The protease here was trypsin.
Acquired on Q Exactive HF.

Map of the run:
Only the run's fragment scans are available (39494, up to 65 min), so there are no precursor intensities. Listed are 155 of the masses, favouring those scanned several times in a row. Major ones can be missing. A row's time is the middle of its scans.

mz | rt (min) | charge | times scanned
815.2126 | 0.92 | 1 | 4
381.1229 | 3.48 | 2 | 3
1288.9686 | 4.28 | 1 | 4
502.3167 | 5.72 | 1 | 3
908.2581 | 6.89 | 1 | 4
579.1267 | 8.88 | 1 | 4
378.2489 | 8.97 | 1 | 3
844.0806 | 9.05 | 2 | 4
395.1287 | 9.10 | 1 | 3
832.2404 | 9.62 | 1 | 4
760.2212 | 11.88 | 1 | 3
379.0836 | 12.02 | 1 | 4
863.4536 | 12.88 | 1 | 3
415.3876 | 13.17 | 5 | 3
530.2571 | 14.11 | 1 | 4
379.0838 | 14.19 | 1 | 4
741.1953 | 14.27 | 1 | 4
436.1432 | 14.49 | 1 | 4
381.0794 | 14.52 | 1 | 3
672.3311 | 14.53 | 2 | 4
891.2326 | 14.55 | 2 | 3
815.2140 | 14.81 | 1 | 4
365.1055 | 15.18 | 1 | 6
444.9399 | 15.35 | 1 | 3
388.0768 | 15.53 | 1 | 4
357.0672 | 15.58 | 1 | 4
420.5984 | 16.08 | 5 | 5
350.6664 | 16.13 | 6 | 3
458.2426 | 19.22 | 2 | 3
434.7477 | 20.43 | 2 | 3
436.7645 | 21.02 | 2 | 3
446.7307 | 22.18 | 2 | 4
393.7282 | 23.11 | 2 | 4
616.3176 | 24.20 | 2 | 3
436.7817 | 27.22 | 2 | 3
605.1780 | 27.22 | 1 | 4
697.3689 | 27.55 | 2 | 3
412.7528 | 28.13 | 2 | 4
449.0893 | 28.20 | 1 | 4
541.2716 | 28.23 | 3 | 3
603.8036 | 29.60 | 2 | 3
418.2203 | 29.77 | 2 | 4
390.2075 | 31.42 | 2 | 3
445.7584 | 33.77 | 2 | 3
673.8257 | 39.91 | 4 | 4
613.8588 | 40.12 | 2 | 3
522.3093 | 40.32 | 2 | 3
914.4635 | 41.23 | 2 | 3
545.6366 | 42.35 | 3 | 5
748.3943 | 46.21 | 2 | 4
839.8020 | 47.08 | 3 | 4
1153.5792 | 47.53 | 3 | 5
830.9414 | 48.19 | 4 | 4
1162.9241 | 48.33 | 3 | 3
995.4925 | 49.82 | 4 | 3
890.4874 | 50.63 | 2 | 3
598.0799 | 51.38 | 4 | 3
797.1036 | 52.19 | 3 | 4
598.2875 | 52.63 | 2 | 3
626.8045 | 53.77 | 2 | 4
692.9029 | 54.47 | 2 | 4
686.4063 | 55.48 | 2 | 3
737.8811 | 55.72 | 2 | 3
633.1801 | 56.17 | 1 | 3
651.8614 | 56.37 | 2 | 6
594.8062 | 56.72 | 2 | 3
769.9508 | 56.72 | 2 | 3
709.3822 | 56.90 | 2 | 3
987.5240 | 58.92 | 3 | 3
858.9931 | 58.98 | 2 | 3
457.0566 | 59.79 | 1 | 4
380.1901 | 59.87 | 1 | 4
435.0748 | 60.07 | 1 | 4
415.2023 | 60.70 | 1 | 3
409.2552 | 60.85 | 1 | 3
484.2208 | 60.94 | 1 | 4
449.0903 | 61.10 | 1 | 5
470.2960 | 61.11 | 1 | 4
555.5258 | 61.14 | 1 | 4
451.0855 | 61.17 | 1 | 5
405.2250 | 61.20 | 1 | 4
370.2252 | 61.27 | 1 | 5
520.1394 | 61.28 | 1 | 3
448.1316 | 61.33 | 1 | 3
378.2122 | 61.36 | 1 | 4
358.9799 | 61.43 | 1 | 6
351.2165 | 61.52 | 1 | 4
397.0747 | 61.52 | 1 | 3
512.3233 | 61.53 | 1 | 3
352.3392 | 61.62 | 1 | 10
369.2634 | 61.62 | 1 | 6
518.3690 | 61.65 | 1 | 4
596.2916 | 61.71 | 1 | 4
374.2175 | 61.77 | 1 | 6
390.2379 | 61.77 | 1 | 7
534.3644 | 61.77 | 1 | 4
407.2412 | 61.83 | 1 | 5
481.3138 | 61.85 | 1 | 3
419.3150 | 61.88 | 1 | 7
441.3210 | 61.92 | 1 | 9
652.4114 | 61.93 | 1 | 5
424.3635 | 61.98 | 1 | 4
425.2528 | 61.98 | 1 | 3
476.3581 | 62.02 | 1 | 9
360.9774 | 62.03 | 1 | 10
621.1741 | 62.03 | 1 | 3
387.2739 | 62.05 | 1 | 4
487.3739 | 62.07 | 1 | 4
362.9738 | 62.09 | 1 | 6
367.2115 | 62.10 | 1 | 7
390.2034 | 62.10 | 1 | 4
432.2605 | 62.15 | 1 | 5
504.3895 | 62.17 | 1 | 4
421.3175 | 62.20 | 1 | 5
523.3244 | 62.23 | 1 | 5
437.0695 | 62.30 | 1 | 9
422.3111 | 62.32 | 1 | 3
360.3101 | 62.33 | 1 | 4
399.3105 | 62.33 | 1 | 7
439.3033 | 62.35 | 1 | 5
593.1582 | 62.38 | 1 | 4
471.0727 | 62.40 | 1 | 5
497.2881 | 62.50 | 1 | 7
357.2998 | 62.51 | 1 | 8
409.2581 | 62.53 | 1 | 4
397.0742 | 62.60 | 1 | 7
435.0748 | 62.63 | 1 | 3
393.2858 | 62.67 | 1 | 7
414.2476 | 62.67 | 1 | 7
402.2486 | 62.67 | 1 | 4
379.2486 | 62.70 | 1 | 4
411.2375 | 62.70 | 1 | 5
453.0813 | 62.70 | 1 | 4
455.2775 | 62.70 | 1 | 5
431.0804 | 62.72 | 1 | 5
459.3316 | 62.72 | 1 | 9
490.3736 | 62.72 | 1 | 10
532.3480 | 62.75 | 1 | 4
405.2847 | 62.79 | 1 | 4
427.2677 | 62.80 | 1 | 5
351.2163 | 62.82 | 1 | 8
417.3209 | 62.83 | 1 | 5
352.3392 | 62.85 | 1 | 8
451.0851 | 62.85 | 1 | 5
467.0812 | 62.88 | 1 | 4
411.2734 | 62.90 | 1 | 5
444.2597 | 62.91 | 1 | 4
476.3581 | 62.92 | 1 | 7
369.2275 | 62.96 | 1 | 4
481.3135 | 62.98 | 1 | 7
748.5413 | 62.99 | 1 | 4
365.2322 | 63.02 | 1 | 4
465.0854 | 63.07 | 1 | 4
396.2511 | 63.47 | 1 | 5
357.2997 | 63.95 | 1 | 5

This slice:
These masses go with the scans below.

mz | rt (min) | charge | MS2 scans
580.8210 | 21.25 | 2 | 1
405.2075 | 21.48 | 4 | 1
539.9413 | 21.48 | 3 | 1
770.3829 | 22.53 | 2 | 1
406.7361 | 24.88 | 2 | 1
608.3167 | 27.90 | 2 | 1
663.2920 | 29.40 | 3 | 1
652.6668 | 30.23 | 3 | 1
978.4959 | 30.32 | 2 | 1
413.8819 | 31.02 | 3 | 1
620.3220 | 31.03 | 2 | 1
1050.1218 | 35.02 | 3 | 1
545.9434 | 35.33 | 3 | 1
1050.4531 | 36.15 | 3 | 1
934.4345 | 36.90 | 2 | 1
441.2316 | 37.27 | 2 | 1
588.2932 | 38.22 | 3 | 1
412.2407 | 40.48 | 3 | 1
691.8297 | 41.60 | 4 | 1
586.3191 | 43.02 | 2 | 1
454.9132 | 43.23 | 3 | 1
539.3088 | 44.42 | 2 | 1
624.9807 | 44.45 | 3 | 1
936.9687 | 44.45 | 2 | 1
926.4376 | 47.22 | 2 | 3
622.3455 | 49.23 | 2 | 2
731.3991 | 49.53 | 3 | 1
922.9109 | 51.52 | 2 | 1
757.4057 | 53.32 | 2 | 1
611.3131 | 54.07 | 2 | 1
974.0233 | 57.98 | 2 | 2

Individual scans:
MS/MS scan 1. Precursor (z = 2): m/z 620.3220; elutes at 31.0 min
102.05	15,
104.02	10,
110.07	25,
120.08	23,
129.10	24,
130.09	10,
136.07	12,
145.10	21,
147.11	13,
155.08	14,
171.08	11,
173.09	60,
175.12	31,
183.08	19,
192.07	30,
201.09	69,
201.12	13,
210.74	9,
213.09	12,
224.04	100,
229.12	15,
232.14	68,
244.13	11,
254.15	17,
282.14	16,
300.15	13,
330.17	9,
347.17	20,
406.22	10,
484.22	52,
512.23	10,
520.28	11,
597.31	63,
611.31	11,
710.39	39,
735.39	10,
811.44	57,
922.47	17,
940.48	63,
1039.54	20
Interpretation: EAVETLLHDGR
Match confidence: 0.99
What each peak is: 102.05: a1, 110.07: H immonium, 173.09: a2, 175.12: y1, 183.08: b2-18, 201.09: b2, 229.12: int VE, 232.14: y2, 282.14: b3-18, 300.15: b3, 347.17: y3, 406.22: y7(2+), 484.22: y4, 512.23: b5-18, 520.28: y9(2+), 597.31: y5, 611.31: prec-18(2+), 710.39: y6, 811.44: y7, 922.47: y8-18, 940.48: y8, 1039.54: y9

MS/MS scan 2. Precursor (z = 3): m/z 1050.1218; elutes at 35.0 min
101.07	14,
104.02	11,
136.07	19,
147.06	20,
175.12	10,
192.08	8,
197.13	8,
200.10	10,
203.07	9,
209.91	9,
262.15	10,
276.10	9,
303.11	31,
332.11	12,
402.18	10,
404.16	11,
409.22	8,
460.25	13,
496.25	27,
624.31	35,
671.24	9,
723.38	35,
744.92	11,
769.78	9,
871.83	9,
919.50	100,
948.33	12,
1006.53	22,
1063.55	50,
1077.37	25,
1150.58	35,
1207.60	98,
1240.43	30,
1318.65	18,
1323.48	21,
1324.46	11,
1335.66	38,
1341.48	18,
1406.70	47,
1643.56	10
Interpretation: SDEYNSHDEYTC[+71.0371]QVAQGSGSPVVQSFSR
Match confidence: 0.90
What each peak is: 101.07: Q immonium, 136.07: Y immonium, 175.12: y1, 197.13: int PV, 200.10: int AQ, 203.07: b2, 262.15: y2, 276.10: int TC[+71.0371], 303.11: int C[+71.0371]Q, 332.11: b3, 402.18: int C[+71.0371]QV, 404.16: int TC[+71.0371]Q, 409.22: y3, 460.25: y8(2+), 496.25: y4, 624.31: y5, 671.24: b11(2+), 723.38: y6, 871.83: b14(2+), 919.50: y8, 948.33: b8, 1006.53: y9, 1063.55: y10, 1077.37: b9, 1150.58: y11, 1207.60: y12, 1240.43: b10, 1323.48: b11-18, 1324.46: b11-17, 1335.66: y13, 1341.48: b11, 1406.70: y14

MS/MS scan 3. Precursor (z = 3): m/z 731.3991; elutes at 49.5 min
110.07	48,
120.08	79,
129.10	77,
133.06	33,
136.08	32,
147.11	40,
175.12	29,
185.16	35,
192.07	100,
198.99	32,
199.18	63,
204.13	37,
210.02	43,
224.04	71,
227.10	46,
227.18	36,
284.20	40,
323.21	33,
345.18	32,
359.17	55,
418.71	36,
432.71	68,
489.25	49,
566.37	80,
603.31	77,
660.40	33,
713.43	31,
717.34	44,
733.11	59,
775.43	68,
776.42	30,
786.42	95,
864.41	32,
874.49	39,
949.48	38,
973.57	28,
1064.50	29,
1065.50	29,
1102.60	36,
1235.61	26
Interpretation: GGTHNHLFLLDLVDKNLTGK
Match confidence: 0.99
What each peak is: 110.07: H immonium, 120.08: F immonium, 129.10: y1-18, 147.11: y1, 204.13: y2, 359.17: b7(2+), 432.71: b8(2+), 489.25: b9(2+), 603.31: b11(2+), 660.40: y6, 717.34: b7, 775.43: y7, 864.41: b8, 874.49: y8, 1102.60: y10

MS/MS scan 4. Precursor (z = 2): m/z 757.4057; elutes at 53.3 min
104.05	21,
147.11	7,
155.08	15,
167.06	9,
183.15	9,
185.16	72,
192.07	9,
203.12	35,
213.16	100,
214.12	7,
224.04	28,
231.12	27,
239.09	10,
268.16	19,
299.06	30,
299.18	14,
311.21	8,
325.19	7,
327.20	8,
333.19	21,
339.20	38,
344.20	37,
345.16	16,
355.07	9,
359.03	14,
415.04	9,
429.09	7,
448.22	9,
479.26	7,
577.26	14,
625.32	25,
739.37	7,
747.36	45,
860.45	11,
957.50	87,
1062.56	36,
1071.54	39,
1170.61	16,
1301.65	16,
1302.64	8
Interpretation: LVMVNPIGLEDWK
Match confidence: 0.99
What each peak is: 104.05: M immonium, 147.11: y1, 185.16: a2, 203.12: int VM-28, 213.16: b2, 214.12: int VN, 231.12: int VM, 268.16: int PIG, 325.19: int NPI, 333.19: y2, 344.20: b3, 345.16: int MVN, 448.22: y3, 479.26: y8(2+), 577.26: y4, 625.32: int PIGLED, 747.36: y6, 860.45: y7, 957.50: y8, 1071.54: y9, 1170.61: y10, 1301.65: y11

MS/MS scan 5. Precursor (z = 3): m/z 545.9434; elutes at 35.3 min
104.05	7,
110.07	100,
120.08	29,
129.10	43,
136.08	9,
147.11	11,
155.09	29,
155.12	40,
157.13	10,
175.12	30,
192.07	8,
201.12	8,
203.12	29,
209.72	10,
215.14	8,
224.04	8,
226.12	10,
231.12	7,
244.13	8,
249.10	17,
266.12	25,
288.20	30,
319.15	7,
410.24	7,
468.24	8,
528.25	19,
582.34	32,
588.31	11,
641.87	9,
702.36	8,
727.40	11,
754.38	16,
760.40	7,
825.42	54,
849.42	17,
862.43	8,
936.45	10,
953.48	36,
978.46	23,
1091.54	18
Interpretation: VMADKLEFNGQDLR
Match confidence: 0.99
What each peak is: 104.05: M immonium, 120.08: F immonium, 175.12: y1, 203.12: a2, 231.12: b2, 288.20: y2, 528.25: b5-17, 588.31: y5, 702.36: y6, 849.42: y7, 978.46: y8, 1091.54: y9

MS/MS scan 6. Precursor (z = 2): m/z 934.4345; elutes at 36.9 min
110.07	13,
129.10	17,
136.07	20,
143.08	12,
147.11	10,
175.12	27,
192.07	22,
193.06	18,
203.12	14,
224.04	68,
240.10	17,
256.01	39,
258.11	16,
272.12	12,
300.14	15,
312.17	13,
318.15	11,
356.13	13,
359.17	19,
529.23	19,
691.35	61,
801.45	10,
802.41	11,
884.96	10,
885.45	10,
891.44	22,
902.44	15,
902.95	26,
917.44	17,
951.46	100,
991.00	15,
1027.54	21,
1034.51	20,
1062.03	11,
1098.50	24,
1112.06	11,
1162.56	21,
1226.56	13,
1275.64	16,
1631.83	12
Interpretation: AAEQELQM(+15.99)PYPFNSAR
Match confidence: 0.99
What each peak is: 136.07: Y immonium, 143.08: b2, 175.12: y1, 272.12: b3, 529.23: b5, 691.35: y6, 902.44: prec-64(2+), 902.95: prec-64(2+) isotope, 951.46: y8, 1034.51: y9-64, 1098.50: y9, 1162.56: y10-64, 1226.56: y10, 1275.64: y11-64

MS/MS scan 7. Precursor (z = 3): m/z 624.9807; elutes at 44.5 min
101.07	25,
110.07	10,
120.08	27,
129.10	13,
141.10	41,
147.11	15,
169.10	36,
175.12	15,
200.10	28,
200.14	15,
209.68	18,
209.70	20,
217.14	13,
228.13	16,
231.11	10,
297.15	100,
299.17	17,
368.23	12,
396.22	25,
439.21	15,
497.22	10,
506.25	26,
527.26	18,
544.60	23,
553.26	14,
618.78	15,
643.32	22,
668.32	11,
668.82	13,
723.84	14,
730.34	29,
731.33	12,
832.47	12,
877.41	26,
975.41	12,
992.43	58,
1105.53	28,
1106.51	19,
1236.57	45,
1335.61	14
Interpretation: AGLPAQVMIDFSHANSSK
Match confidence: 0.99
What each peak is: 101.07: a2, 110.07: H immonium, 120.08: F immonium, 129.10: y1-18, 141.10: int PA-28, 147.11: y1, 169.10: int PA, 200.10: int AQ, 200.14: int QV-28, 228.13: int QV, 231.11: int VM, 297.15: int PAQ, 299.17: int AQV, 396.22: int PAQV, 439.21: y8(2+), 506.25: y5, 527.26: int PAQVM, 544.60: y15(3+), 553.26: y10(2+), 618.78: y11(2+), 643.32: y6, 668.32: y12(2+), 668.82: y12(2+) isotope, 723.84: y13-17(2+), 730.34: y7, 877.41: y8, 975.41: y9-17, 992.43: y9, 1105.53: y10, 1236.57: y11, 1335.61: y12

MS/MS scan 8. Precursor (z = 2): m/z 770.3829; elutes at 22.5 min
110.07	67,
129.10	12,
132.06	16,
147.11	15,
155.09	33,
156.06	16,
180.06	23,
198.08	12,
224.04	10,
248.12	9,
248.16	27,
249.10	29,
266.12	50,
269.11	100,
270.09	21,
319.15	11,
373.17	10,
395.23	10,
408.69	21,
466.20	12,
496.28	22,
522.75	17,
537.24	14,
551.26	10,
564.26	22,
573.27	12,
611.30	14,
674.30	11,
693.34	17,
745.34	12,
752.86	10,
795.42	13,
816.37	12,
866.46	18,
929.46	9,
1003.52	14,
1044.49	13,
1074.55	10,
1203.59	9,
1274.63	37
Interpretation: HQAEAHAAIDTFTK
Match confidence: 0.99
What each peak is: 110.07: H immonium, 129.10: y1-18, 147.11: y1, 248.12: b2-18, 248.16: y2, 249.10: b2-17, 266.12: b2, 319.15: b3-18, 373.17: b7(2+), 395.23: y3, 408.69: b8(2+), 466.20: b4, 496.28: y4, 522.75: b10(2+), 537.24: b5, 564.26: b11-18(2+), 573.27: b11(2+), 611.30: y5, 674.30: b6, 693.34: y13-17(2+), 745.34: b7, 795.42: y7, 816.37: b8, 866.46: y8, 929.46: b9, 1003.52: y9, 1044.49: b10, 1074.55: y10, 1203.59: y11, 1274.63: y12

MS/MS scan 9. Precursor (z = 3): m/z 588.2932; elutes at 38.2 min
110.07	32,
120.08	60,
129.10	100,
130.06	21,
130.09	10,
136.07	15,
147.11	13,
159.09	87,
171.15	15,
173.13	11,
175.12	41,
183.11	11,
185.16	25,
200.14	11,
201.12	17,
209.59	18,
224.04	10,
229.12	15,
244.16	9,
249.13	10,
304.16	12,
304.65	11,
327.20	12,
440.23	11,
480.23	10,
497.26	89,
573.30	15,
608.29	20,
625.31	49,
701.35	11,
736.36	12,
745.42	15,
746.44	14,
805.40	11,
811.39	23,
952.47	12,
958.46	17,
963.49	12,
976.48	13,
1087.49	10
Interpretation: VKFDSVEFWQGGAHR
Match confidence: 0.98
What each peak is: 110.07: H immonium, 120.08: F immonium, 159.09: W immonium, 175.12: y1, 201.12: int VE-28, 229.12: int VE, 304.65: y6-17(2+), 440.23: y4, 480.23: y5-17, 497.26: y5, 608.29: y6-17, 625.31: y6, 805.40: b7, 811.39: y7, 952.47: b8, 958.46: y8, 1087.49: y9

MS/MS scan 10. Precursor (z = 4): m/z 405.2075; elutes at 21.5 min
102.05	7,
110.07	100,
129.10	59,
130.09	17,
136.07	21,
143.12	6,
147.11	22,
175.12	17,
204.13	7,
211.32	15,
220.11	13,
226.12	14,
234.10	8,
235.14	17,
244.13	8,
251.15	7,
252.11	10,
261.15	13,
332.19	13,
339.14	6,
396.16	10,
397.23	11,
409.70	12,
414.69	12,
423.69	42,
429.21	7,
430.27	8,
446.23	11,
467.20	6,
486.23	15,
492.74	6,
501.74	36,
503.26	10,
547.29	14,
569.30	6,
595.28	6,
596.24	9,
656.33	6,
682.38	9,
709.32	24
Interpretation: GGHSGAEIHVGLGNANK
Match confidence: 0.99
What each peak is: 102.05: E immonium, 110.07: H immonium, 129.10: y1-18, 130.09: y1-17, 147.11: y1, 234.10: b3-18, 244.13: y2-17, 251.15: int IH, 252.11: b3, 261.15: y2, 332.19: y3, 339.14: b4, 396.16: b5, 414.69: b9-18(2+), 423.69: b9(2+), 429.21: y4-17, 446.23: y4, 467.20: b6, 486.23: y5-17, 492.74: b11-18(2+), 501.74: b11(2+), 503.26: y5, 596.24: b7, 656.33: y7-17, 709.32: b8

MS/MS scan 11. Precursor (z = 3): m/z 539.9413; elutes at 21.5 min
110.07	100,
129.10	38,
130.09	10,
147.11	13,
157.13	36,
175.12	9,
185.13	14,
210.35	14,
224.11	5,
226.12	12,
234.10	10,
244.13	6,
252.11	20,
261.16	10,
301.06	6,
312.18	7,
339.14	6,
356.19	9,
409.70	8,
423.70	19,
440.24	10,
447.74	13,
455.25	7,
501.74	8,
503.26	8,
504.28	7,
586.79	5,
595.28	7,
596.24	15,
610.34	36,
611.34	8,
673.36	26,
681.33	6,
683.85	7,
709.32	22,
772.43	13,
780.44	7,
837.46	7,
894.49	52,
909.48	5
The same neutral mass as scan 10, at another charge and at about the same time. Recurring here: that scan's b4, b7, b8, b9(2+), b11(2+), y1, y2 and y5.
Interpretation: GGHSGAEIHVGLGNANK
Match confidence: 0.99
What each peak is: 110.07: H immonium, 129.10: y1-18, 130.09: y1-17, 147.11: y1, 224.11: a3, 234.10: b3-18, 244.13: y2-17, 252.11: b3, 261.16: y2, 339.14: b4, 423.70: b9(2+), 455.25: y9(2+), 501.74: b11(2+), 503.26: y5, 586.79: b13(2+), 596.24: b7, 673.36: y7, 681.33: a8, 683.85: y14(2+), 709.32: b8, 772.43: y8, 909.48: y9
Looks chimeric with: ALGGGIAVQHR/2 at m/z 539.81, with 175.12: y1, 185.13: b2, 312.18: y2, 356.19: b5, 440.24: y3, 610.34: y5, 780.44: y7, 894.49: y9

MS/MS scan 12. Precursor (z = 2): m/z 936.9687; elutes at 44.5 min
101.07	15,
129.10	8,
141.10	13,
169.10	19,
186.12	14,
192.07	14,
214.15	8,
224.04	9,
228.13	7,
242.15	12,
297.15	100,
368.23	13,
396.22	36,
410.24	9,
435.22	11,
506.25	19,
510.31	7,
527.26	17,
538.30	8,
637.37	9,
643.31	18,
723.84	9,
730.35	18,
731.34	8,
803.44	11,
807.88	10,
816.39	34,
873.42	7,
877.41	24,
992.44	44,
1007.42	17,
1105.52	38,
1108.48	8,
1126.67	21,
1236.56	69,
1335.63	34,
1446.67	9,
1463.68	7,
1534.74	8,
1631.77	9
Same neutral mass as scan 7, in a different charge state and at about the same time. Recurring here: that scan's y5, y6, y7, y8, y9, y10, y11 and y12.
Interpretation: AGLPAQVMIDFSHANSSK
Match confidence: 0.99
What each peak is: 101.07: a2, 129.10: y1-18, 141.10: int PA-28, 169.10: int PA, 214.15: a3, 228.13: int QV, 242.15: b3, 297.15: int PAQ, 396.22: int PAQV, 410.24: b5, 435.22: y4, 506.25: y5, 527.26: int PAQVM, 538.30: b6, 637.37: b7, 643.31: y6, 723.84: y13-17(2+), 730.35: y7, 807.88: y15-17(2+), 816.39: y15(2+), 877.41: y8, 992.44: y9, 1105.52: y10, 1236.56: y11, 1335.63: y12, 1446.67: y13-17, 1463.68: y13, 1534.74: y14, 1631.77: y15

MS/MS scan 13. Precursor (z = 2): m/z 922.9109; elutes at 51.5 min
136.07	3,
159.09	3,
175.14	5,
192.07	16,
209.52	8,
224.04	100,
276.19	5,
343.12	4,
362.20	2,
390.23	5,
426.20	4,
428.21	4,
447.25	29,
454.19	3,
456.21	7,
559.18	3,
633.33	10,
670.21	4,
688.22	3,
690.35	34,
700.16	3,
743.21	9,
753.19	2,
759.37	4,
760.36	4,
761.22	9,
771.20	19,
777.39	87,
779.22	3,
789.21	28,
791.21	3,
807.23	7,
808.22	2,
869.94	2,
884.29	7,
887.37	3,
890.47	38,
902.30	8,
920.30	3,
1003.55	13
Interpretation: none found

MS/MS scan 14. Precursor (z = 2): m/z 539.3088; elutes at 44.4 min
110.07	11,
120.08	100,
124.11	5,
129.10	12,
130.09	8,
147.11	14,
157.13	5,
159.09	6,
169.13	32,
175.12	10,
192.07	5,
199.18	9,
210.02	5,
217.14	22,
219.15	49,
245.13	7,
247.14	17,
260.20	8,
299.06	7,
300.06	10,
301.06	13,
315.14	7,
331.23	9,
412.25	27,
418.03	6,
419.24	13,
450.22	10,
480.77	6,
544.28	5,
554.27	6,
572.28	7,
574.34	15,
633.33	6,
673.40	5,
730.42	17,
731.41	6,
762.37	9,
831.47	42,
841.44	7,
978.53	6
Interpretation: VFVTGWGALK
Match confidence: 0.98
What each peak is: 120.08: F immonium, 129.10: y1-18, 130.09: y1-17, 147.11: y1, 159.09: W immonium, 219.15: a2, 247.14: b2, 260.20: y2, 315.14: int WGA, 331.23: y3, 480.77: y9-18(2+), 574.34: y5, 831.47: y8, 978.53: y9

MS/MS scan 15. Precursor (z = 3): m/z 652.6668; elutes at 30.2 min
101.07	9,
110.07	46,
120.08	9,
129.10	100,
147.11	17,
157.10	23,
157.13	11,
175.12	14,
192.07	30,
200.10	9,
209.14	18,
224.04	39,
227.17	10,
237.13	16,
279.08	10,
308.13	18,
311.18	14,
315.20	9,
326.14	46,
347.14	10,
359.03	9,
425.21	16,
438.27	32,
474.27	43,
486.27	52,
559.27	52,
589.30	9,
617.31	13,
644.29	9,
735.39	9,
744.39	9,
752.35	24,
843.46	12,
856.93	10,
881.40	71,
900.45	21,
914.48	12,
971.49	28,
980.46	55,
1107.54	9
Interpretation: GVSGGEEGALKGPSIMPGGQK
Match confidence: 0.90
What each peak is: 101.07: Q immonium, 129.10: a2, 147.11: y1, 157.10: b2, 486.27: y5, 617.31: y6, 735.39: y15(2+), 856.93: y18(2+), 900.45: y19(2+), 914.48: y9, 971.49: y10

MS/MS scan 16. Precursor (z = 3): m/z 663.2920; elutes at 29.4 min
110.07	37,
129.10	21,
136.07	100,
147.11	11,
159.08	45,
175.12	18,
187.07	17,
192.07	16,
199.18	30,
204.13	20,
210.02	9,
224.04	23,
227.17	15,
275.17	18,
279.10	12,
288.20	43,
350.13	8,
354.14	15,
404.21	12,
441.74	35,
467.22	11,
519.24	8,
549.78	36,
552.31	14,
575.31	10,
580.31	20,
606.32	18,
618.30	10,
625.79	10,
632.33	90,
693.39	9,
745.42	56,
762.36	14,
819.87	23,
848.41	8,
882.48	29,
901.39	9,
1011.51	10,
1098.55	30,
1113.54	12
Interpretation: DAYDAMAHHQMVVDEAGK
Match confidence: 0.99
What each peak is: 110.07: H immonium, 129.10: y1-18, 136.07: Y immonium, 147.11: y1, 159.08: a2, 187.07: b2, 204.13: y2, 275.17: y3, 350.13: b3, 404.21: y4, 519.24: y5, 618.30: y6, 625.79: y11(2+), 762.36: y14(2+), 819.87: y15(2+), 848.41: y8, 901.39: y16(2+), 1113.54: y10
Looks chimeric with: LLSEHLGSAEIR/2 at m/z 662.86, with 175.12: y1, 227.17: b2, 288.20: y2, 575.31: y5, 580.31: b5, 632.33: y6, 693.39: b6, 745.42: y7, 882.48: y8, 1011.51: y9, 1098.55: y10

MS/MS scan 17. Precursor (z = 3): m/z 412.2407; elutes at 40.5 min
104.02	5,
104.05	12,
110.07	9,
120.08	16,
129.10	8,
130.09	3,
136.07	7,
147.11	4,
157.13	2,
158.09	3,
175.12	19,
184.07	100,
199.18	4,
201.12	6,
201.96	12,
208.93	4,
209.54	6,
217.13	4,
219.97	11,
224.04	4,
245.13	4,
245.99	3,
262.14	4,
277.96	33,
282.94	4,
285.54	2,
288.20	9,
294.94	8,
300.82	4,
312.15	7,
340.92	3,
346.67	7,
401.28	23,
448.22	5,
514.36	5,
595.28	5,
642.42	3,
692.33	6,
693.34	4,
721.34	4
Interpretation: NPHMLGAILLR
Match confidence: 0.99
What each peak is: 104.05: M immonium, 110.07: H immonium, 158.09: y1-17, 175.12: y1, 288.20: y2, 401.28: y3, 514.36: y4, 642.42: y6, 693.34: a7, 721.34: b7

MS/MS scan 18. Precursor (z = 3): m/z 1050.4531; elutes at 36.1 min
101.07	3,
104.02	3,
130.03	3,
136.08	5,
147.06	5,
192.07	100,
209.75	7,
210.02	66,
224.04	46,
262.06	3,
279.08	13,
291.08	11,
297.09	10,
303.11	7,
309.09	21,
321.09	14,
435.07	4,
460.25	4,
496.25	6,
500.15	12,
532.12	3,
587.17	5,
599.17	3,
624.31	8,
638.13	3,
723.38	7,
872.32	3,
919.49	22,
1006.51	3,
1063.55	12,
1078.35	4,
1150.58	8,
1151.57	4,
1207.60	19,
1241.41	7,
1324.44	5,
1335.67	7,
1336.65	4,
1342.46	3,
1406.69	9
Compared with scan 2, this peptide measures about 0.99 Da heavier. The peaks in common include that scan's y8, y8(2+), y9, y10, y11, y12, y13 and y14. Moved by the same mass, divided by the ion's charge: scan 2's b9 to 1078.35, b10 to 1241.41, b11 to 1342.46, b14(2+) to 872.32.
Interpretation: SDEYN[+0.9840]SHDEYTC[+71.0371]QVAQGSGSPVVQSFSR
Match confidence: 0.80
What each peak is: 101.07: Q immonium, 136.08: Y immonium, 460.25: y8(2+), 496.25: y4, 624.31: y5, 723.38: y6, 872.32: b14(2+), 919.49: y8, 1006.51: y9, 1063.55: y10, 1078.35: b9, 1150.58: y11, 1207.60: y12, 1241.41: b10, 1324.44: b11-18, 1335.67: y13, 1342.46: b11, 1406.69: y14

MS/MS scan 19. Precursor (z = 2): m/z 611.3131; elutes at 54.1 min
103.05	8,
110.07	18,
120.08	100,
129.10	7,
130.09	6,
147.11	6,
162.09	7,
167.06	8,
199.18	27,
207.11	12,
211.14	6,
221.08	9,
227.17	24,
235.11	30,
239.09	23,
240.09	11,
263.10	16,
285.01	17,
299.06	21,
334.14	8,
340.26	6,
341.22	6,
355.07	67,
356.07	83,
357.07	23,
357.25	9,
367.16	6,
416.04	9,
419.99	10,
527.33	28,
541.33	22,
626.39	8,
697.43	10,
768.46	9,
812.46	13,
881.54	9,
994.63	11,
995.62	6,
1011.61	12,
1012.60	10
Interpretation: DFFDAVPALAR
Match confidence: 0.90
What each peak is: 120.08: F immonium, 235.11: a2, 263.10: b2, 334.14: int FDA, 527.33: y5, 697.43: y7, 812.46: y8
Looks chimeric with: LLLLNIPSPIK/2 at m/z 610.90, with 147.11: y1, 227.17: b2, 340.26: b3, 541.33: y5, 768.46: y7, 881.54: y8, 994.63: y9

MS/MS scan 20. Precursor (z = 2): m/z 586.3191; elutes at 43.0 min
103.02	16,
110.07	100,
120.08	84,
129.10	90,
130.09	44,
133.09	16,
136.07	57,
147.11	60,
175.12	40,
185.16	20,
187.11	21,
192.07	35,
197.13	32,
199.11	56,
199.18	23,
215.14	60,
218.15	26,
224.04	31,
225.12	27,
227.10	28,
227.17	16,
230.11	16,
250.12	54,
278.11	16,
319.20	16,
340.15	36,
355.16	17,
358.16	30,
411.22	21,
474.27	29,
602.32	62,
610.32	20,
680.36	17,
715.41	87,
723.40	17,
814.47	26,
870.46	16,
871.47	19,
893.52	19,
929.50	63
Interpretation: ELDVLQEVAR
Match confidence: 0.99
What each peak is: 175.12: y1, 215.14: a2, 225.12: b2-18, 340.15: b3-18, 358.16: b3, 474.27: y4, 602.32: y5, 680.36: b6-18, 715.41: y6, 814.47: y7, 929.50: y8

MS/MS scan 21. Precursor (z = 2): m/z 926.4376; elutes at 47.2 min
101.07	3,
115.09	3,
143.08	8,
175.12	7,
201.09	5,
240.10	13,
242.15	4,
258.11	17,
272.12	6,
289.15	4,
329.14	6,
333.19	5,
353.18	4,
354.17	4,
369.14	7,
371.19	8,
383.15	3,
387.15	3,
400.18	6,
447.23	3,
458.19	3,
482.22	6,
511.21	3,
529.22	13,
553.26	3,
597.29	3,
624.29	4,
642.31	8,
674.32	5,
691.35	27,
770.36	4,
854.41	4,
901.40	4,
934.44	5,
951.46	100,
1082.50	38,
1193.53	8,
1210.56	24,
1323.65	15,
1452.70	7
Against scan 6, this peptide measures about 15.99 Da lighter. The peaks in common include scan 6's b2, b3, b5, y1, y6 and y8. Moved by the same mass: scan 6's y9 to 1082.50, y10 to 1210.56.
Interpretation: AAEQELQMPYPFNSAR
Match confidence: 0.99
What each peak is: 101.07: Q immonium, 115.09: a2, 143.08: b2, 175.12: y1, 201.09: int AE, 240.10: int EQ-18, 242.15: int LQ, 258.11: int EQ, 272.12: b3, 329.14: int AEQ, 333.19: y3, 353.18: int QEL-18, 369.14: int EQE-18, 371.19: int QEL, 383.15: b4-17, 387.15: int EQE, 400.18: b4, 447.23: y4, 458.19: int AEQE, 511.21: b5-18, 529.22: b5, 624.29: b6-18, 642.31: b6, 674.32: y6-17, 691.35: y6, 770.36: b7, 854.41: y7, 901.40: b8, 934.44: y8-17, 951.46: y8, 1082.50: y9, 1193.53: y10-17, 1210.56: y10, 1323.65: y11, 1452.70: y12

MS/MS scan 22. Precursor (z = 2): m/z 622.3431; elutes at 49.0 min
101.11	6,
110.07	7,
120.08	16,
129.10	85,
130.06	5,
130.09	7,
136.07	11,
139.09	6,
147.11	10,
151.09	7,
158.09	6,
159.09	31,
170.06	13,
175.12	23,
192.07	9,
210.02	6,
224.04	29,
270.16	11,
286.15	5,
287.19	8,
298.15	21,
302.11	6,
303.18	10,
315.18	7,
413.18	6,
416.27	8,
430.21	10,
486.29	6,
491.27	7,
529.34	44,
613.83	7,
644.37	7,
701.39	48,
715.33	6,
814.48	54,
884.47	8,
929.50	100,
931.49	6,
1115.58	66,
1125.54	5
Interpretation: KWDLGDILGAR
Match confidence: 0.99
What each peak is: 101.11: a1, 158.09: y1-17, 159.09: W immonium, 175.12: y1, 286.15: y3-17, 287.19: a2, 298.15: b2-17, 302.11: int WD, 303.18: y3, 315.18: b2, 413.18: b3-17, 430.21: b3, 529.34: y5, 613.83: prec-17(2+), 644.37: y6, 701.39: y7, 715.33: b6, 814.48: y8, 929.50: y9, 1115.58: y10

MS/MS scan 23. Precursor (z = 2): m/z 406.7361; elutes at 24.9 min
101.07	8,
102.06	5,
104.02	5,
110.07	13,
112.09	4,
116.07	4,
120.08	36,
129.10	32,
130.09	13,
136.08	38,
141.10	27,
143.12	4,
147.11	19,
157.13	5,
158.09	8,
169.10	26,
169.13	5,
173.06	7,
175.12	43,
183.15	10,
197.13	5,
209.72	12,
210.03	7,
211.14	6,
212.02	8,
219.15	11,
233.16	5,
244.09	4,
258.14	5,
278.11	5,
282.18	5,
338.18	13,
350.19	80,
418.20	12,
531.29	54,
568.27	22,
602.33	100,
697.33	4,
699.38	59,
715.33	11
Interpretation: IPALNER
Match confidence: 0.85
What each peak is: 102.06: E immonium, 112.09: R-17 immonium, 141.10: int PA-28, 158.09: y1-17, 169.10: int PA, 175.12: y1, 183.15: a2, 211.14: b2, 244.09: int NE, 282.18: b3, 350.19: y6(2+), 418.20: y3, 531.29: y4, 602.33: y5, 699.38: y6

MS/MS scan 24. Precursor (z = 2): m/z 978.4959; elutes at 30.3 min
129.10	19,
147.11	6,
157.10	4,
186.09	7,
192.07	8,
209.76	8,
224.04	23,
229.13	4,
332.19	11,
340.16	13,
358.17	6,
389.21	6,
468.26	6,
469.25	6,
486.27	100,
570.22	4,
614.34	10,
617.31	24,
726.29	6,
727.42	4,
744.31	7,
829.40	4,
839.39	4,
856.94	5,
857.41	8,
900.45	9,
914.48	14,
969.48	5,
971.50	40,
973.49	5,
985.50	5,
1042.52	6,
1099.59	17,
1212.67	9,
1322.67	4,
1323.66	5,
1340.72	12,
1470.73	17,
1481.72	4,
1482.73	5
Same neutral mass as scan 15, in a different charge state and at about the same time. Recurring here: scan 15's b2, y1, y5, y6, y9, y10, y18(2+) and y19(2+).
Interpretation: GVSGGEEGALKGPSIMPGGQK
Match confidence: 0.99
What each peak is: 129.10: a2, 147.11: y1, 157.10: b2, 186.09: int GQ, 332.19: y3, 340.16: b5-18, 358.17: b5, 389.21: y4, 486.27: y5, 617.31: y6, 744.31: b9, 829.40: a10, 839.39: b10-18, 856.94: y18(2+), 857.41: b10, 900.45: y19(2+), 914.48: y9, 969.48: prec-18(2+), 971.50: y10, 985.50: b11, 1042.52: b12, 1099.59: y11, 1212.67: y12, 1322.67: b15-17, 1323.66: b15-17 isotope, 1340.72: y14, 1470.73: b16

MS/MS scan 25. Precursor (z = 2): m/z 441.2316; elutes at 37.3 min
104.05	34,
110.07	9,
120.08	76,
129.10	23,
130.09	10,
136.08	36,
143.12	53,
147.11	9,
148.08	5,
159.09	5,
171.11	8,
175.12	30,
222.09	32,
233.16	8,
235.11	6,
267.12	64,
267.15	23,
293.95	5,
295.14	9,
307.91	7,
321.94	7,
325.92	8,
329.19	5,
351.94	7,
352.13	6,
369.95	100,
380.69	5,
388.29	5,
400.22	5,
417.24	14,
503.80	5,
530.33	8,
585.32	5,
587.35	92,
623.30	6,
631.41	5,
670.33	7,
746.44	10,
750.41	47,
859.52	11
Interpretation: MYGILER
Match confidence: 0.99
What each peak is: 104.05: M immonium, 136.08: Y immonium, 175.12: y1, 267.12: a2, 352.13: b3, 400.22: y3-17, 417.24: y3, 530.33: y4, 587.35: y5, 750.41: y6
Looks chimeric with: GLFFIDKDLKK/3 at m/z 441.93, with 147.11: y1, 171.11: b2, 388.29: y3, 631.41: y5, 746.44: y6, 859.52: y7

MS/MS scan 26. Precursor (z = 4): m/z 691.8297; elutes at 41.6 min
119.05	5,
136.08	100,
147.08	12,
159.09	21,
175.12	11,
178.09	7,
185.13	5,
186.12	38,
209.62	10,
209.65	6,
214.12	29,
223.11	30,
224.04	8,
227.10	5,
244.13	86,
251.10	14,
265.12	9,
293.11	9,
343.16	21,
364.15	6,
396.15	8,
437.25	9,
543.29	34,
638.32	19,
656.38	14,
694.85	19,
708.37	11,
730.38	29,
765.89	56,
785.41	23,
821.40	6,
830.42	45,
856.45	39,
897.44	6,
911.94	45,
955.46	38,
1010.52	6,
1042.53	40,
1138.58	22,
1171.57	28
Interpretation: none found

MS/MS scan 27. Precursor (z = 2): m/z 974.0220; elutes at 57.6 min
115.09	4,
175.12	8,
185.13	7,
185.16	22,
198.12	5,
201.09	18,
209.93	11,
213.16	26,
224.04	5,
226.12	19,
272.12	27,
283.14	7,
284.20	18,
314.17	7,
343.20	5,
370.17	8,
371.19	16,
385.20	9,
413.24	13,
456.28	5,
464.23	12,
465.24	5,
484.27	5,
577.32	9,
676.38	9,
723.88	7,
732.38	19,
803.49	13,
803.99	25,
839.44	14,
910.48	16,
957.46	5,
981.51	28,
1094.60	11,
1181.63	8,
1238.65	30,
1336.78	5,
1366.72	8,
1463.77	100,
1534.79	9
Interpretation: VIAEAPQGSIAAYVISMAR
Match confidence: 0.99
What each peak is: 175.12: y1, 185.13: int IA, 185.16: a2, 198.12: int PQ-28, 201.09: int AE, 213.16: b2, 226.12: int PQ, 272.12: int AEA, 283.14: int PQG, 284.20: b3, 314.17: int IAE, 343.20: int SIAA, 370.17: int PQGS, 413.24: b4, 456.28: a5, 464.23: y4, 484.27: b5, 577.32: y5, 676.38: y6, 723.88: y14-17(2+), 732.38: y14(2+), 839.44: y7, 910.48: y8, 981.51: y9, 1094.60: y10, 1181.63: y11, 1238.65: y12, 1366.72: y13, 1463.77: y14, 1534.79: y15

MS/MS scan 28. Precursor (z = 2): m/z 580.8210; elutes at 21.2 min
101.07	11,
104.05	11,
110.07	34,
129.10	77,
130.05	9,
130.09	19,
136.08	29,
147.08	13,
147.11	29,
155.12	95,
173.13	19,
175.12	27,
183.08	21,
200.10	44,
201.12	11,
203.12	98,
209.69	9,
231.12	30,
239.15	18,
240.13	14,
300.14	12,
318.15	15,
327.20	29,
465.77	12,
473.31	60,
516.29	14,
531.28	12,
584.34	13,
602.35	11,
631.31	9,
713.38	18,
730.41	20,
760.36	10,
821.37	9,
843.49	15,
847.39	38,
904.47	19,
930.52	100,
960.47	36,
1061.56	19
Interpretation: VMSLQEPTKK
Match confidence: 0.99
What each peak is: 101.07: Q immonium, 104.05: M immonium, 129.10: y1-18, 130.09: y1-17, 147.11: y1, 173.13: int SL-28, 201.12: int SL, 203.12: a2, 231.12: b2, 300.14: b3-18, 318.15: b3, 327.20: int PTK, 465.77: y8(2+), 473.31: y4, 531.28: y9(2+), 584.34: y5-18, 602.35: y5, 713.38: y6-17, 730.41: y6, 843.49: y7, 930.52: y8, 1061.56: y9
Looks chimeric with: AQLSEDNNIR/2 at m/z 580.29, with 175.12: y1, 200.10: b2, 516.29: y4, 631.31: y5, 760.36: y6, 847.39: y7, 960.47: y8

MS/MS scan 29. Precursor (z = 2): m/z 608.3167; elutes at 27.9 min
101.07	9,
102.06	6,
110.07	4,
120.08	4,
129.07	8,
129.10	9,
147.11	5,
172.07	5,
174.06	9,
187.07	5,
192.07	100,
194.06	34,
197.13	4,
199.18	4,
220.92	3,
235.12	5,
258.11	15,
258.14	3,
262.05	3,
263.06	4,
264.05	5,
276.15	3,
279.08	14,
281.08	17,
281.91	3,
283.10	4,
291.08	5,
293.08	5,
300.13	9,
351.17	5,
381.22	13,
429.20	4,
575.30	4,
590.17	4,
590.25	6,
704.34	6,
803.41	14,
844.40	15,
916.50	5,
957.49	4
Interpretation: GNQIVEEAVEK
Match confidence: 0.99
What each peak is: 101.07: Q immonium, 102.06: E immonium, 129.10: y1-18, 147.11: y1, 172.07: b2, 258.14: y2-18, 276.15: y2, 283.10: b3-17, 300.13: b3, 575.30: y5, 704.34: y6, 803.41: y7, 916.50: y8

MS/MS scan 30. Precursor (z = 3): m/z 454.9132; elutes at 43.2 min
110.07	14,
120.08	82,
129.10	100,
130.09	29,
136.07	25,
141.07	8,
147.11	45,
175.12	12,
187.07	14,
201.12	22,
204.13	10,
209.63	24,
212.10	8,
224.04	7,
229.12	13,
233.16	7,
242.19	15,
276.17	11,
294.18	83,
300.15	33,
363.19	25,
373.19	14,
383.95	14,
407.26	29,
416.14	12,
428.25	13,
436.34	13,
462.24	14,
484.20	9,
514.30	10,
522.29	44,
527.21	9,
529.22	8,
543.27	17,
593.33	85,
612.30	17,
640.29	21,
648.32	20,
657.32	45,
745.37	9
Interpretation: LKADDNIADIFK
Match confidence: 0.99
What each peak is: 120.08: F immonium, 129.10: y1-18, 130.09: y1-17, 147.11: y1, 187.07: int AD, 201.12: int DI-28, 204.13: y3(2+), 229.12: int DI, 242.19: b2, 276.17: y2-18, 294.18: y2, 300.15: int IAD, 407.26: y3, 416.14: int ADDN, 428.25: b4, 522.29: y4, 543.27: b5, 593.33: y5, 640.29: b6-17, 657.32: b6

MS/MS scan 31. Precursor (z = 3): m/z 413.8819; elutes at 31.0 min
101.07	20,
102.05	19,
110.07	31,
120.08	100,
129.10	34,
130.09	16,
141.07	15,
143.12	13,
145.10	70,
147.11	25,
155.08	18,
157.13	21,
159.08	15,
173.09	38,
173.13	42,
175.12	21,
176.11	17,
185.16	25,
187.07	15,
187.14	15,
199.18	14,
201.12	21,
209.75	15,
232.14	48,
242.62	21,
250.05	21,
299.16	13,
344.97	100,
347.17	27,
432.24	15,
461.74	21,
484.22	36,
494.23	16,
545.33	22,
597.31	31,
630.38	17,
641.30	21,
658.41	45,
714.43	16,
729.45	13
The same neutral mass as scan 1, at another charge and at about the same time. The peaks in common include that scan's y1, y2, y3, y4 and y5.
Interpretation: EAVETLLHDGR
Match confidence: 0.99
What each peak is: 102.05: a1, 110.07: H immonium, 173.09: a2, 175.12: y1, 232.14: y2, 242.62: y4(2+), 299.16: y5(2+), 347.17: y3, 461.74: y8-18(2+), 484.22: y4, 597.31: y5

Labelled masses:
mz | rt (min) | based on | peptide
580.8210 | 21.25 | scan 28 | VMSLQEPTKK
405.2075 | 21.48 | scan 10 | GGHSGAEIHVGLGNANK
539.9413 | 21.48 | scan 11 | GGHSGAEIHVGLGNANK
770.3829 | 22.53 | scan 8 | HQAEAHAAIDTFTK
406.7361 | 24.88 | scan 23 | IPALNER
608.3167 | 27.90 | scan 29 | GNQIVEEAVEK
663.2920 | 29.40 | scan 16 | DAYDAMAHHQMVVDEAGK
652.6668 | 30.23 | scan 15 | GVSGGEEGALKGPSIMPGGQK
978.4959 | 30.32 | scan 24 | GVSGGEEGALKGPSIMPGGQK
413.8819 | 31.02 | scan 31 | EAVETLLHDGR
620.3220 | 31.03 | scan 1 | EAVETLLHDGR
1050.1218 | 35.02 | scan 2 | SDEYNSHDEYTC[+71.0371]QVAQGSGSPVVQSFSR
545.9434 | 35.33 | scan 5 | VMADKLEFNGQDLR
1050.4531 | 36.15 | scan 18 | SDEYN[+0.9840]SHDEYTC[+71.0371]QVAQGSGSPVVQSFSR (uncertain)
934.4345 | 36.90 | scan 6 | AAEQELQM(+15.99)PYPFNSAR
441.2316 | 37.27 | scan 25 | MYGILER
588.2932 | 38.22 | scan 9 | VKFDSVEFWQGGAHR
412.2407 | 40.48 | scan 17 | NPHMLGAILLR
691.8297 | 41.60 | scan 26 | unassigned
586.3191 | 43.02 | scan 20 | ELDVLQEVAR
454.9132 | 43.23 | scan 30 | LKADDNIADIFK
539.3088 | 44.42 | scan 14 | VFVTGWGALK
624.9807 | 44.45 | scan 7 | AGLPAQVMIDFSHANSSK
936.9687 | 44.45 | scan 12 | AGLPAQVMIDFSHANSSK
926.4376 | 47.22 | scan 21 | AAEQELQMPYPFNSAR
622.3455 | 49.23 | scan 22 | KWDLGDILGAR
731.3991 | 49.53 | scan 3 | GGTHNHLFLLDLVDKNLTGK
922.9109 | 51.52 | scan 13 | unassigned
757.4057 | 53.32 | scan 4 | LVMVNPIGLEDWK
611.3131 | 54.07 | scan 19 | DFFDAVPALAR
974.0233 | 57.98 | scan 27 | VIAEAPQGSIAAYVISMAR